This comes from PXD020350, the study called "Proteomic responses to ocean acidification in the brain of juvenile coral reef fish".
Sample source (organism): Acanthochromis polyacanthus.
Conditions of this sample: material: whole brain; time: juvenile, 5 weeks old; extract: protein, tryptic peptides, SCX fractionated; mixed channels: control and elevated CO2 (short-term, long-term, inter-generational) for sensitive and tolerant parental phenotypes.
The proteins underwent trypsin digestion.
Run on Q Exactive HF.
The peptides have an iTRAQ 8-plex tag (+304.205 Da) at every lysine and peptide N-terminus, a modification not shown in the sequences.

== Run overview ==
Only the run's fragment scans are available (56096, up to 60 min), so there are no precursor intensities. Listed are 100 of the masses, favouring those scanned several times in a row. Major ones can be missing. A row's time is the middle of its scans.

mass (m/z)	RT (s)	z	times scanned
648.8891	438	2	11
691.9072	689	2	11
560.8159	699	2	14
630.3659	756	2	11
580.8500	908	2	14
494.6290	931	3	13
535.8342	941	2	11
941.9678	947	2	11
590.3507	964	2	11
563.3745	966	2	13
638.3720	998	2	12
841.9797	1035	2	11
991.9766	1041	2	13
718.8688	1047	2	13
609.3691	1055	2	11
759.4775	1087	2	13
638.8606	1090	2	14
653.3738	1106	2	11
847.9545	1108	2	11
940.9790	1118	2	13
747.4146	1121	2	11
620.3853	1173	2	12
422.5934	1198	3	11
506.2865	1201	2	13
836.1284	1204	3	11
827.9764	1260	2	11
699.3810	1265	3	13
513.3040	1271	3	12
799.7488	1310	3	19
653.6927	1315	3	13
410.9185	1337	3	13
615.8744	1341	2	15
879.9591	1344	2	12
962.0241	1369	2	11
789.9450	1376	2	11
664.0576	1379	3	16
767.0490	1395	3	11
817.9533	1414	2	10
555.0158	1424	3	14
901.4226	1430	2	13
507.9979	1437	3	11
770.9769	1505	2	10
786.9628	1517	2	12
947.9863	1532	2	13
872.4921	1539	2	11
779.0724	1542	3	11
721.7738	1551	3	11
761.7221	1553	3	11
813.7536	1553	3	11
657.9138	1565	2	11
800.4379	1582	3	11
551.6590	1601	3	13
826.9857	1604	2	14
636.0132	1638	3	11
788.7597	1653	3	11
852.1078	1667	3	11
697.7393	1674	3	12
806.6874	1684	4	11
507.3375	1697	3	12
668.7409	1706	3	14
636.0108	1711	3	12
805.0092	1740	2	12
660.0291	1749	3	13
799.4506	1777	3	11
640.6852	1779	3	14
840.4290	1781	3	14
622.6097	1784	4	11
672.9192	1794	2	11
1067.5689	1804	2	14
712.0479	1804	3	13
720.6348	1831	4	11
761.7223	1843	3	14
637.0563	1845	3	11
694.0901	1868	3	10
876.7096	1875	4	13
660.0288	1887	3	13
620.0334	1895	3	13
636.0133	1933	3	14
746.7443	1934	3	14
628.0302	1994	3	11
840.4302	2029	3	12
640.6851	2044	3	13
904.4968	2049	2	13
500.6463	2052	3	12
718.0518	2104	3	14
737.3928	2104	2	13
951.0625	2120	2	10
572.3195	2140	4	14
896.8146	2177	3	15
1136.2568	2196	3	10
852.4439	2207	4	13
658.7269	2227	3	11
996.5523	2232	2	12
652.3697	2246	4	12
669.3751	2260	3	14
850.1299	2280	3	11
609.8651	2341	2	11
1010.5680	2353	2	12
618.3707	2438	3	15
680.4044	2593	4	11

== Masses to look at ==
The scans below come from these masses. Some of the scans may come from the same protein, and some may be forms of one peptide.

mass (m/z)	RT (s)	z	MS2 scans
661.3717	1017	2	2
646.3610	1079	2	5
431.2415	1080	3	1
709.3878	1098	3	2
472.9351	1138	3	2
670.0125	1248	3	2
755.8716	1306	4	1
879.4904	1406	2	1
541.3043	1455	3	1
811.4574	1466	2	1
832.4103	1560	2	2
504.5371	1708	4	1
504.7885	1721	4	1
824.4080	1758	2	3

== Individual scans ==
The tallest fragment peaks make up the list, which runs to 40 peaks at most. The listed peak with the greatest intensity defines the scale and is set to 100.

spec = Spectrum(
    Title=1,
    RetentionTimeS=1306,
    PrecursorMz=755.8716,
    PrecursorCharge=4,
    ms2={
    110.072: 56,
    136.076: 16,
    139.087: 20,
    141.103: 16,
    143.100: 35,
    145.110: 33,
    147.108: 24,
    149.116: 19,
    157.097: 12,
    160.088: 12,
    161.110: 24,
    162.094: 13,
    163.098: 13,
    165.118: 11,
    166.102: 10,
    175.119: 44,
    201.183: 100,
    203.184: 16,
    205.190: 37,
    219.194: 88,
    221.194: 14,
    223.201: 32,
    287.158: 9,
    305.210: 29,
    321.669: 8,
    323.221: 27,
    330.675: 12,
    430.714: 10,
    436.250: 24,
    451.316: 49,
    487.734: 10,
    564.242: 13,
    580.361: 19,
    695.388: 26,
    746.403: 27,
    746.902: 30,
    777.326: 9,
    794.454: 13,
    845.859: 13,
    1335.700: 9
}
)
Peptide: MHSAENPDDHDHIYFLVDEK
Confidence: 0.99
Alternatives: none close
Fragment matches: 110.072 immonium H | 451.316 y1 | 305.210 whole tag | 695.388 y3 | 436.250 b1 | 580.361 y2 | 136.076 immonium Y | 845.859 b12++ | 564.242 b12+++ | 794.454 y4 | 330.675 b3++ | 430.714 b5++ | 487.734 b6++ | 777.326 b11++ | 287.158 b2++ | 321.669 b3-H2O++

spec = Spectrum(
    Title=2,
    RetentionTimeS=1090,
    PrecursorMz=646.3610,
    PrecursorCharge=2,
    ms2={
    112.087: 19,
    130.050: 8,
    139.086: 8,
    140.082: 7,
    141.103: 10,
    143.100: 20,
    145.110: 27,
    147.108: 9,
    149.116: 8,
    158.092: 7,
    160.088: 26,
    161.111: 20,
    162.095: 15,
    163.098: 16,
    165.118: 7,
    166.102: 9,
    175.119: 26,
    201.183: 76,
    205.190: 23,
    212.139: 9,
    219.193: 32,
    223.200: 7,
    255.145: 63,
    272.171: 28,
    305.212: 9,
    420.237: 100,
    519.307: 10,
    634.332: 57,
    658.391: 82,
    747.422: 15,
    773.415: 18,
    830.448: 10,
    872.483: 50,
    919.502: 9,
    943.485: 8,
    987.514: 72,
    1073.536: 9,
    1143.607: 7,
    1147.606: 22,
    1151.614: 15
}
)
Peptide: DVDLTATPR
Confidence: 0.99
Alternatives: none close
Fragment matches: 420.237 b1 | 658.391 y6 | 255.145 y2-NH3 | 634.332 b3 | 872.483 y8 | 272.171 y2 | 175.119 y1 | 112.087 immonium R-NH3 | 773.415 y7 | 747.422 b4 | 830.448 b5-H2O | 519.307 b2 | 919.502 b6 | 305.212 whole tag | 158.092 y1-NH3

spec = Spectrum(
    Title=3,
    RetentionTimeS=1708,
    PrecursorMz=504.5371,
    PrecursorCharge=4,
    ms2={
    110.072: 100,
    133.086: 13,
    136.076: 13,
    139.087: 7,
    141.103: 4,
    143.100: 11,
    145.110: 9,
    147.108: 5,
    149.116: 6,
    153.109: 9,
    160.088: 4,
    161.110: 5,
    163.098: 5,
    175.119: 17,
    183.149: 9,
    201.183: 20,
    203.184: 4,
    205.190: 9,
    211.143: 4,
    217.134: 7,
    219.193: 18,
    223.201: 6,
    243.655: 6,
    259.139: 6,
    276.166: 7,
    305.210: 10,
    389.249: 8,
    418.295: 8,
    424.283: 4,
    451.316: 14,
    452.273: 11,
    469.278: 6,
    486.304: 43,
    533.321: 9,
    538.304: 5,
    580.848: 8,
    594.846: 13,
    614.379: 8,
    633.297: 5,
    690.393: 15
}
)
Peptide: LDTIRDGLHGFPITR
Confidence: 0.99
Alternatives: none close
Fragment matches: 110.072 immonium H | 486.304 y4 | 175.119 y1 | 690.393 y6 | 594.846 b8++ | 305.210 whole tag | 183.149 int(PI-CO) | 533.321 b2 | 389.249 y3 | 418.295 b1 | 276.166 y2 | 259.139 y2-NH3 | 243.655 y4++ | 469.278 y4-NH3 | 538.304 b7++ | 211.143 int(PI)

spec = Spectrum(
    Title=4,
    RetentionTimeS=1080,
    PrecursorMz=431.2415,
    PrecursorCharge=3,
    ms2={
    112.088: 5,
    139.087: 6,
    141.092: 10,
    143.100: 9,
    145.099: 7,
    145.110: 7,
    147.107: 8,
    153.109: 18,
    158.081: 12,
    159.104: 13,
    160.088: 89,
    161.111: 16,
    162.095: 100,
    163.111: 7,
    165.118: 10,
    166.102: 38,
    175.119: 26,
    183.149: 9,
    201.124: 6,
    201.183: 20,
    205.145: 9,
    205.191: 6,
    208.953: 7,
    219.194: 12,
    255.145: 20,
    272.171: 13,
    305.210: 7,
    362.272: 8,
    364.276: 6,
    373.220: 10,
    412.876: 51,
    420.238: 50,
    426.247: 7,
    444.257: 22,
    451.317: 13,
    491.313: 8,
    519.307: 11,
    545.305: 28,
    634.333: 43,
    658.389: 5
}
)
The same neutral mass as scan 2, in a different charge state and at about the same time. Recurring here: scan 2's b1, b2, b3, y1, y2 and y6.
Peptide: DVDLTATPR
Confidence: 0.99
Alternatives: none close
Fragment matches: 420.238 b1 | 634.333 b3 | 545.305 y5 | 175.119 y1 | 444.257 y4 | 255.145 y2-NH3 | 272.171 y2 | 519.307 b2 | 373.220 y3 | 491.313 a2 | 305.210 whole tag | 426.247 y4-H2O | 112.088 immonium R-NH3 | 658.389 y6

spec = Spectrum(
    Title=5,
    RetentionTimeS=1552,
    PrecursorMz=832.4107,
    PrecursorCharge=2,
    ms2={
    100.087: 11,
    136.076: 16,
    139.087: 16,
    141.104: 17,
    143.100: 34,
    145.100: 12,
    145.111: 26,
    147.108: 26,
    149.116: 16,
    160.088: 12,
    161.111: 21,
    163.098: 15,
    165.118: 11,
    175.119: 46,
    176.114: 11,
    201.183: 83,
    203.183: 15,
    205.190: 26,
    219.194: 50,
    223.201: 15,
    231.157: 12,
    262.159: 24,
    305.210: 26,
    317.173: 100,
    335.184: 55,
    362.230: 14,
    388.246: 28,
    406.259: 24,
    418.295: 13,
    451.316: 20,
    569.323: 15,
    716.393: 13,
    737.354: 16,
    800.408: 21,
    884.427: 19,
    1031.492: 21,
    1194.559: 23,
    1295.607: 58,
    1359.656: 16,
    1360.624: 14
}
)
Peptide: TYFFAGSTYM[Oxidation]R
Confidence: 0.90
Alternatives: none close
Fragment matches: 175.119 y1 | 305.210 whole tag | 406.259 b1 | 1194.559 y10-CH4SO | 800.408 p-CH4SO++ | 1031.492 y9-CH4SO | 884.427 y8-CH4SO | 136.076 immonium Y | 737.354 y7-CH4SO | 569.323 b2 | 716.393 b3

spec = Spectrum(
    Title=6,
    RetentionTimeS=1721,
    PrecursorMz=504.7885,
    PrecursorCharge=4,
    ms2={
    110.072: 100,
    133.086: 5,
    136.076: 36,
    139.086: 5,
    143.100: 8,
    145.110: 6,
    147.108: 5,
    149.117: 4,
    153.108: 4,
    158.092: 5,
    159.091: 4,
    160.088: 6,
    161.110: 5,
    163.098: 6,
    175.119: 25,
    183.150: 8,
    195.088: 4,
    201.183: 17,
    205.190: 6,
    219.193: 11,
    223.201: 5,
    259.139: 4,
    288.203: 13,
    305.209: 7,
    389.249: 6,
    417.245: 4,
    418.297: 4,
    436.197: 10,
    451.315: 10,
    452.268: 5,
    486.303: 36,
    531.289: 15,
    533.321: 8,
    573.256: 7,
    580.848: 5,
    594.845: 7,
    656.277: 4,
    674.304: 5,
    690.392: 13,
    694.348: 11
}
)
Peptide: LDTIRDGLHGFPITR at M+1
Confidence: 0.99
Alternatives: none close
Fragment matches: 110.072 immonium H | 486.303 y4 | 175.119 y1 | 690.392 y6 | 533.321 b2 | 594.845 b8++ | 389.249 y3 | 158.092 y1-NH3 | 418.297 b1 | 259.139 y2-NH3 | 195.088 int(HG)

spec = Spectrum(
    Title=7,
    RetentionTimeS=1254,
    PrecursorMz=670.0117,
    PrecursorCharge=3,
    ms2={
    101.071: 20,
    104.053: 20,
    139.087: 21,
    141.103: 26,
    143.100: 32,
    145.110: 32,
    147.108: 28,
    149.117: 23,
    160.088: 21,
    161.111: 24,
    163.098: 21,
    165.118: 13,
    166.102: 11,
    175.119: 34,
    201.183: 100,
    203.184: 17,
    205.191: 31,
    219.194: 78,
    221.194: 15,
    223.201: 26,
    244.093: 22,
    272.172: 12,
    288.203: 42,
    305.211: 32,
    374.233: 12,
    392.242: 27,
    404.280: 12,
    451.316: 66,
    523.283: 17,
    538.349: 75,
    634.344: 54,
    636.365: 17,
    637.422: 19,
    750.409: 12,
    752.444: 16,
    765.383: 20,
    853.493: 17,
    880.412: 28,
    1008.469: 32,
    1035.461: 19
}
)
Peptide: SGGQMDQFTDVSK
Confidence: 0.99
Alternatives: none close
Fragment matches: 538.349 y2 | 451.316 y1 | 634.344 b4 | 305.211 whole tag | 1008.469 b7 | 880.412 b6 | 392.242 b1 | 104.053 immonium M | 765.383 b5 | 101.071 immonium Q | 637.422 y3 | 853.493 y5 | 752.444 y4

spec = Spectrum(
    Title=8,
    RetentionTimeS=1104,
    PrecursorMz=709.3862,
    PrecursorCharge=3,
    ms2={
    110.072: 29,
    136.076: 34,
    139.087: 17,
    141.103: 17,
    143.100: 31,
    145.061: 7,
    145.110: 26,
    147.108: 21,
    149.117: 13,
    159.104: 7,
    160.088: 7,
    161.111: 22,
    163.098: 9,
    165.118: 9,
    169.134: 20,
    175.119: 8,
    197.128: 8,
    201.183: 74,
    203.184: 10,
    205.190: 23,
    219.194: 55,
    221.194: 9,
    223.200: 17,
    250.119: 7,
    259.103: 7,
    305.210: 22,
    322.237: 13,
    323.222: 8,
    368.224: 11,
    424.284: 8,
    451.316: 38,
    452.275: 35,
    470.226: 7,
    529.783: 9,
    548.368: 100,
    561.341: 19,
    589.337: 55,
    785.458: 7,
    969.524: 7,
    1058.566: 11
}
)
Peptide: FHPVSGEVSGNYPK
Confidence: 0.99
Alternatives: none close
Fragment matches: 548.368 y2 | 589.337 b2 | 451.316 y1 | 452.275 b1 | 136.076 immonium Y | 110.072 immonium H | 305.210 whole tag | 169.134 int(PV-CO) | 561.341 a2 | 529.783 b7++ | 197.128 int(PV) | 424.284 a1 | 785.458 b4 | 145.061 int(SG) | 470.226 int(PVSGE) | 259.103 int(SGN) | 969.524 y6

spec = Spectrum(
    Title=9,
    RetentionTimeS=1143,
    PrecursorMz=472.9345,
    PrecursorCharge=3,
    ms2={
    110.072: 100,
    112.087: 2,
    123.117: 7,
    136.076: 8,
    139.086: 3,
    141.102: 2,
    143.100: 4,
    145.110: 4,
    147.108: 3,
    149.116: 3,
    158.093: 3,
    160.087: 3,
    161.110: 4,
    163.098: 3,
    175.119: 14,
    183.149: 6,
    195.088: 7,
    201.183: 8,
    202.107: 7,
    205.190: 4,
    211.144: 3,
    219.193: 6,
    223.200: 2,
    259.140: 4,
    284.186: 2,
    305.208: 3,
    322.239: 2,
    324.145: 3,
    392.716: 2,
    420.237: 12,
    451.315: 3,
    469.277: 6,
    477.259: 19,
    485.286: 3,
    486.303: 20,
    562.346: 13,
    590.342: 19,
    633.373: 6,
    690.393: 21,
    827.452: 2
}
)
Relative to scan 3, this peptide measures about 598.34 Da lighter. The peaks in common include scan 3's y1, y4 and y6.
Peptide: DGLHGFPITR
Confidence: 0.99
Alternatives: none close
Fragment matches: 110.072 immonium H | 690.393 y6 | 486.303 y4 | 590.342 b3 | 477.259 b2 | 175.119 y1 | 562.346 a3 | 420.237 b1 | 195.088 int(HG) | 633.373 y5 | 469.277 y4-NH3 | 183.149 int(PI-CO) | 259.140 y2-NH3 | 158.093 y1-NH3 | 211.144 int(PI) | 827.452 y7 | 392.716 b5++ | 112.087 immonium R-NH3

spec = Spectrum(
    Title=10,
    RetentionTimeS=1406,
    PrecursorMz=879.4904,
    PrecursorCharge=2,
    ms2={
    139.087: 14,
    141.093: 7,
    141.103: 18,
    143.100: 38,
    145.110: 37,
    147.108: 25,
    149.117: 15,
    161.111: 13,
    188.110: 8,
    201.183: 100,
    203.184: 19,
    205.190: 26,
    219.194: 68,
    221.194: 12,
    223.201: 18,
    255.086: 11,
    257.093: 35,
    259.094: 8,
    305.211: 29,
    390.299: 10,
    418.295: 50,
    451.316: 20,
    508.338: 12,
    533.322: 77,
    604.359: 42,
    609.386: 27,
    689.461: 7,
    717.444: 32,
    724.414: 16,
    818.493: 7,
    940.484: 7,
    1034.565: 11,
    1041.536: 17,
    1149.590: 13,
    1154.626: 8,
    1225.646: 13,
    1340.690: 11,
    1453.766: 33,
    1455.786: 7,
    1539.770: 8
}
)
Peptide: LDAITTDDTGK
Confidence: 0.99
Alternatives: none close
Fragment matches: 533.322 b2 | 418.295 b1 | 604.359 b3 | 717.444 b4 | 305.211 whole tag | 609.386 y3 | 451.316 y1 | 1041.536 y7 | 724.414 y4 | 1149.590 b8 | 1225.646 y9 | 508.338 y2 | 1340.690 y10 | 1034.565 b7 | 390.299 a1 | 1154.626 y8 | 940.484 y6 | 818.493 b5

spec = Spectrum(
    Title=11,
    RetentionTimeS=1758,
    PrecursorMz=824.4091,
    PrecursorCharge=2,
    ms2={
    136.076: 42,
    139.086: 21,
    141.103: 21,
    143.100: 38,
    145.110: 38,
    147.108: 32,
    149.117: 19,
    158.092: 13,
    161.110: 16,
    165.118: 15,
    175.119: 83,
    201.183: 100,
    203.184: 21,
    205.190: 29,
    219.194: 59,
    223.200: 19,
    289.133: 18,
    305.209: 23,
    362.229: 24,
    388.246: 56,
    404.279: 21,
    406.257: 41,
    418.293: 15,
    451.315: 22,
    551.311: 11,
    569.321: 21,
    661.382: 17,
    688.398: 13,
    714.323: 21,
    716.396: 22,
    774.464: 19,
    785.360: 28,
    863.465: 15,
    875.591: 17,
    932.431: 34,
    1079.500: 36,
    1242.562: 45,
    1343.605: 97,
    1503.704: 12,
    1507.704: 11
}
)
Compared with scan 5, the neutral mass is about 16.00 Da lighter. Recurring here: scan 5's b1, b2, b3 and y1.
Peptide: TYFFAGSTYMR
Confidence: 0.99
Alternatives: none close
Fragment matches: 175.119 y1 | 1242.562 y10 | 136.076 immonium Y | 406.257 b1 | 1079.500 y9 | 932.431 y8 | 785.360 y7 | 716.396 b3 | 714.323 y6 | 569.321 b2 | 289.133 y2-NH3 | 863.465 b4 | 158.092 y1-NH3 | 688.398 a3 | 551.311 b2-H2O

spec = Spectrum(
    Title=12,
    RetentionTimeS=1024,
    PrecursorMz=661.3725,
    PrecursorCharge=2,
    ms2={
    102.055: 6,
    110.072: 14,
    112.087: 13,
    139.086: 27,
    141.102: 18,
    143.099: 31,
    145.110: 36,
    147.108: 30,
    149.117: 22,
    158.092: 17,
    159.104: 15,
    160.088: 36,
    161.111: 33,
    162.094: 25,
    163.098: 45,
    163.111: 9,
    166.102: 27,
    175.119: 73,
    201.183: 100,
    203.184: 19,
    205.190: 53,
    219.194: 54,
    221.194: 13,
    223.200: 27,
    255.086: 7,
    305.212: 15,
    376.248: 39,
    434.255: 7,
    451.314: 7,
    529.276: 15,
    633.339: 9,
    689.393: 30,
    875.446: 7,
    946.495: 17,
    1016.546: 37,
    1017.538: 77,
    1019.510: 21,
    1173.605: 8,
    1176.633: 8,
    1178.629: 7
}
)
Peptide: AAADAISVGSR
Confidence: 0.90
Alternatives: none close
Fragment matches: 175.119 y1 | 376.248 b1 | 689.393 y7 | 946.495 y10 | 158.092 y1-NH3 | 305.212 whole tag | 112.087 immonium R-NH3 | 633.339 b4 | 875.446 y9

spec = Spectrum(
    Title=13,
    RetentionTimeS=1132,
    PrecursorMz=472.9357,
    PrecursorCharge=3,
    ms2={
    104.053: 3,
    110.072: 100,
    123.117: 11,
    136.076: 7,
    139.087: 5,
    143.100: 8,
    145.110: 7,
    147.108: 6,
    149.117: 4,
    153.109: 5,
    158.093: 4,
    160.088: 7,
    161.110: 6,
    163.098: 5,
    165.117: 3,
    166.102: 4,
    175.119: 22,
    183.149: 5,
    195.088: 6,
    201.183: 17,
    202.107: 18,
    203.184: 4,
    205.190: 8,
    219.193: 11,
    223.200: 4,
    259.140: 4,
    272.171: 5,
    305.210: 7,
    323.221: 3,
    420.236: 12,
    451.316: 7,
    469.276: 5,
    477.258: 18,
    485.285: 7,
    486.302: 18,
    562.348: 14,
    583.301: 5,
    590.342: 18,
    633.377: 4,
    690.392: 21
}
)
Same precursor as scan 9 and at about the same time. Shared peaks include scan 9's b1, b2, b3, y1, y4, y5 and y6.
Peptide: DGLHGFPITR
Confidence: 0.99
Alternatives: none close
Fragment matches: 110.072 immonium H | 175.119 y1 | 690.392 y6 | 477.258 b2 | 486.302 y4 | 590.342 b3 | 562.348 a3 | 420.236 b1 | 305.210 whole tag | 195.088 int(HG) | 469.276 y4-NH3 | 633.377 y5 | 259.140 y2-NH3 | 158.093 y1-NH3

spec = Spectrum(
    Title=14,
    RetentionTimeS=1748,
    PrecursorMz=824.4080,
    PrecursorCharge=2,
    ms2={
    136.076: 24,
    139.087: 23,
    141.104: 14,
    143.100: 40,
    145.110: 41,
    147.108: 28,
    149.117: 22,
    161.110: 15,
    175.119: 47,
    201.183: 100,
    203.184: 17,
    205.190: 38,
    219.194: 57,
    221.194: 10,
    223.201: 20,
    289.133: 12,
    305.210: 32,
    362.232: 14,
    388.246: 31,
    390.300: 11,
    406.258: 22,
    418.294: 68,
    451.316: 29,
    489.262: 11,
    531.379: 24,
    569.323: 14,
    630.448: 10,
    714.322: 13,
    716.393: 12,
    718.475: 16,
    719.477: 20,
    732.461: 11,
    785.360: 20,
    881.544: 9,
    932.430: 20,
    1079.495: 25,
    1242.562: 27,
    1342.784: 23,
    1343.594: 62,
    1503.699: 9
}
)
The same precursor as scan 11 and at about the same time. Shared peaks include that scan's b2, b3, y1, y6, y7, y8, y9 and y10.
Peptide: TYFFAGSTYMR
Confidence: 0.99
Alternatives: none close
Fragment matches: 175.119 y1 | 305.210 whole tag | 1242.562 y10 | 1079.495 y9 | 136.076 immonium Y | 406.258 b1 | 785.360 y7 | 932.430 y8 | 569.323 b2 | 714.322 y6 | 716.393 b3 | 289.133 y2-NH3

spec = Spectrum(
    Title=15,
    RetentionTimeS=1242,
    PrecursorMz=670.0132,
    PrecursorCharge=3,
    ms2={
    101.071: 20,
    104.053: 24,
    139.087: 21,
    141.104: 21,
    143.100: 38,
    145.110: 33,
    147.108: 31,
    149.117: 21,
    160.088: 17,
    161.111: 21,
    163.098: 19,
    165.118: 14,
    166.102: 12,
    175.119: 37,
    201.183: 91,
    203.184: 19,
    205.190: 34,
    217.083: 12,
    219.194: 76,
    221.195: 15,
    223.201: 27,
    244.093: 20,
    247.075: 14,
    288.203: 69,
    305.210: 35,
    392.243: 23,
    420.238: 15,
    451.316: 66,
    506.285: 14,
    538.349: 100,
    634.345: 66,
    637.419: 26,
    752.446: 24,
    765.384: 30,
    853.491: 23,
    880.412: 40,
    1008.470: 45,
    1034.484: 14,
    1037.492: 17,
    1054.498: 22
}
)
Same precursor as scan 7 and at about the same time. Recurring here: scan 7's b5, b6, b7, y1, y2, y3, y4 and y5.
Peptide: SGGQMDQFTDVSK
Confidence: 0.99
Alternatives: none close
Fragment matches: 538.349 y2 | 634.345 b4 | 451.316 y1 | 1008.470 b7 | 880.412 b6 | 305.210 whole tag | 765.384 b5 | 637.419 y3 | 752.446 y4 | 104.053 immonium M | 392.243 b1 | 853.491 y5 | 101.071 immonium Q | 506.285 b3

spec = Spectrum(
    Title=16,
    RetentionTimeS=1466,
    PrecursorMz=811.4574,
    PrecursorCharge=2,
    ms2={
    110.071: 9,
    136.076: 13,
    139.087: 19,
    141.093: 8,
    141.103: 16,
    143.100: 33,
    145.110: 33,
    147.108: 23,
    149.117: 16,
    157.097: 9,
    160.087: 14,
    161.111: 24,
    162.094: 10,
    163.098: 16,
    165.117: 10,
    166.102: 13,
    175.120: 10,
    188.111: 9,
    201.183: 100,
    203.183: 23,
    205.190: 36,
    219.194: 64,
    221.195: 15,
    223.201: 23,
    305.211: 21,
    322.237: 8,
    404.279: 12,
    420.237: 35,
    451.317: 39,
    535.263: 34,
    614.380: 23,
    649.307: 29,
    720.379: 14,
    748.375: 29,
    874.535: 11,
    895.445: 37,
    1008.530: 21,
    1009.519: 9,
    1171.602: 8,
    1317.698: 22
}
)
Peptide: DDNVFIYK
Confidence: 0.99
Alternatives: none close
Fragment matches: 451.317 y1 | 895.445 b5 | 420.237 b1 | 535.263 b2 | 748.375 b4 | 649.307 b3 | 614.380 y2 | 1008.530 b6 | 305.211 whole tag | 720.379 a4 | 136.076 immonium Y | 874.535 y4 | 1171.602 b7

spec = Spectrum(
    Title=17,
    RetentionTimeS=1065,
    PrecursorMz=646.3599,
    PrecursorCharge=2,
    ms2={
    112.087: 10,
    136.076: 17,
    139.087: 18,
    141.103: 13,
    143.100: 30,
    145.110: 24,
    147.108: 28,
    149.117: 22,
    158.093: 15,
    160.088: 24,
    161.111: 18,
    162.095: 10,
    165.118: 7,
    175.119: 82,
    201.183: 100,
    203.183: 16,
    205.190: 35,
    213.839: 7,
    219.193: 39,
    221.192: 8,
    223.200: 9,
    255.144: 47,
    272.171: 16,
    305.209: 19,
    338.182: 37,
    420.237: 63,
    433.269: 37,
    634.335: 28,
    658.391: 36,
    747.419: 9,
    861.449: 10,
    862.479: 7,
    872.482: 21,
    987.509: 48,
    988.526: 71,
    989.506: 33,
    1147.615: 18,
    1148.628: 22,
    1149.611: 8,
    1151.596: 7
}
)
Same precursor as scan 2 and at about the same time. Shared peaks include that scan's b1, b3, b4, y1, y2, y6 and y8.
Peptide: DVDLTATPR
Confidence: 0.99
Alternatives: none close
Fragment matches: 175.119 y1 | 420.237 b1 | 255.144 y2-NH3 | 658.391 y6 | 634.335 b3 | 872.482 y8 | 272.171 y2 | 158.093 y1-NH3 | 112.087 immonium R-NH3 | 747.419 b4

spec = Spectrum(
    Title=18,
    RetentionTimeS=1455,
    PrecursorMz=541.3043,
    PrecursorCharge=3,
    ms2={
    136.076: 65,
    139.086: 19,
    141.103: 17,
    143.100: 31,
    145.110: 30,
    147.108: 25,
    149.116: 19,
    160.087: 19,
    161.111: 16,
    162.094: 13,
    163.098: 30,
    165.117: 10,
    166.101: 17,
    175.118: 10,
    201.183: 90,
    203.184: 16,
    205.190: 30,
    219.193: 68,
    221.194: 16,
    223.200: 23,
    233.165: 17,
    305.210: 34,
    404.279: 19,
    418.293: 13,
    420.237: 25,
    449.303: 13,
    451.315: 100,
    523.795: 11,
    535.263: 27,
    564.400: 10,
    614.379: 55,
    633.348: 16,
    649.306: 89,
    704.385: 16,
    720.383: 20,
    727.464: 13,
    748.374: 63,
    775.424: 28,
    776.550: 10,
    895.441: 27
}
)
The same neutral mass as scan 16, in a different charge state and at about the same time. Shared peaks include that scan's b1, b2, b3, b4, b5, y1 and y2.
Peptide: DDNVFIYK
Confidence: 0.99
Alternatives: none close
Fragment matches: 451.315 y1 | 649.306 b3 | 136.076 immonium Y | 748.374 b4 | 614.379 y2 | 305.210 whole tag | 895.441 b5 | 535.263 b2 | 420.237 b1 | 720.383 a4 | 727.464 y3

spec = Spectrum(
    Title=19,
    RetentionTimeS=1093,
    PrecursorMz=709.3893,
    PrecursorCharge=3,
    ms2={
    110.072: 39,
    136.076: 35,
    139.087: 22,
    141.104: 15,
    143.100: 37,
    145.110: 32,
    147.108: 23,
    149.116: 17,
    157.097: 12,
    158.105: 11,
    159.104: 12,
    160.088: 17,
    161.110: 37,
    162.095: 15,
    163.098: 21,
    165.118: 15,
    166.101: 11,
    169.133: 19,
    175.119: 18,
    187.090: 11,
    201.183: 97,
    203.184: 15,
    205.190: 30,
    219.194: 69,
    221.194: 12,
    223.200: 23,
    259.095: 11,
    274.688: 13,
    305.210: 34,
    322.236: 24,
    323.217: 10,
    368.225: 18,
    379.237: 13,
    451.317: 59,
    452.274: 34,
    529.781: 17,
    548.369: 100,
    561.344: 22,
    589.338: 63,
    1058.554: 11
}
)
Same precursor as scan 8 and at about the same time. The peaks in common include that scan's b2, b7++, y1 and y2.
Peptide: FHPVSGEVSGNYPK
Confidence: 0.90
Alternatives: none close
Fragment matches: 548.369 y2 | 589.338 b2 | 451.317 y1 | 110.072 immonium H | 136.076 immonium Y | 305.210 whole tag | 561.344 a2 | 529.781 b7++ | 274.688 y2++ | 1058.554 b7

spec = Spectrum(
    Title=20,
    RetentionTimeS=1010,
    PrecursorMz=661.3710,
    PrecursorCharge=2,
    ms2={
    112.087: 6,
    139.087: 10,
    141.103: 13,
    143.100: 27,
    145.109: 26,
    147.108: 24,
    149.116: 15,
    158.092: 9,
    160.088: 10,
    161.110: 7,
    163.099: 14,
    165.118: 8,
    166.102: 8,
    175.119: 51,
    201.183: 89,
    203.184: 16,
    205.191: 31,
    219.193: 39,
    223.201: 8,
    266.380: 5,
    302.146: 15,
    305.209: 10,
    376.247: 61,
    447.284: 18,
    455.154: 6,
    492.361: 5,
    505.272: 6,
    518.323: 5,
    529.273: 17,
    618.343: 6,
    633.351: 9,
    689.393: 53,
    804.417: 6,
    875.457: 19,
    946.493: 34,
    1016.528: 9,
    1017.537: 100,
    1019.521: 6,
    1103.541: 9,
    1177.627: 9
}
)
Same precursor as scan 12 and at about the same time. The peaks in common include that scan's b1, b4, y1, y7, y9 and y10.
Peptide: AAADAISVGSR
Confidence: 0.99
Alternatives: none close
Fragment matches: 376.247 b1 | 689.393 y7 | 175.119 y1 | 946.493 y10 | 875.457 y9 | 447.284 b2 | 302.146 y3-NH3 | 158.092 y1-NH3 | 633.351 b4 | 804.417 y8 | 112.087 immonium R-NH3 | 505.272 y5 | 518.323 b3

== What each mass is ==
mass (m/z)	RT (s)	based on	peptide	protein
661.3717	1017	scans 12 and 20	AAADAISVGSR	Tubulin folding cofactor B (A0A3Q1FAB7)
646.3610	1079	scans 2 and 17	DVDLTATPR	Hemopexin (A0A3Q1ENM3)
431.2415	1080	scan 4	DVDLTATPR	Hemopexin (A0A3Q1ENM3)
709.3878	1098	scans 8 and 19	FHPVSGEVSGNYPK	Hemopexin (A0A3Q1ENM3)
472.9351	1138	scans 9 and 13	DGLHGFPITR	Hemopexin (A0A3Q1ENM3)
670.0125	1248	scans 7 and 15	SGGQMDQFTDVSK	Tubulin folding cofactor B (A0A3Q1FAB7)
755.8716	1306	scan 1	MHSAENPDDHDHIYFLVDEK	Hemopexin (A0A3Q1ENM3)
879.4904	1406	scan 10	LDAITTDDTGK	Hemopexin (A0A3Q1ENM3)
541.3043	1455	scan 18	DDNVFIYK	Hemopexin (A0A3Q1ENM3)
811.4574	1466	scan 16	DDNVFIYK	Hemopexin (A0A3Q1ENM3)
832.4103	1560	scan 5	TYFFAGSTYM[Oxidation]R	Hemopexin (A0A3Q1ENM3)
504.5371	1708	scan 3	LDTIRDGLHGFPITR	Hemopexin (A0A3Q1ENM3)
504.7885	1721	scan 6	LDTIRDGLHGFPITR at M+1	Hemopexin (A0A3Q1ENM3)
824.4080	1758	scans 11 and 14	TYFFAGSTYMR	Hemopexin (A0A3Q1ENM3)

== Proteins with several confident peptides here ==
- Scans 1, 2, 3, 4, 5, 6, 8, 9, 10, 11, 13, 14, 16, 17, 18 and 19: 8 peptides of Hemopexin (A0A3Q1ENM3). These scans cover residues 92-111, 205-218, 246-282, 306-313 and 360-368 of its 431 residues.
- Scans 7, 12, 15 and 20: 2 peptides of Tubulin folding cofactor B (A0A3Q1FAB7). These scans cover residues 93-105 and 156-166 of its 246 residues.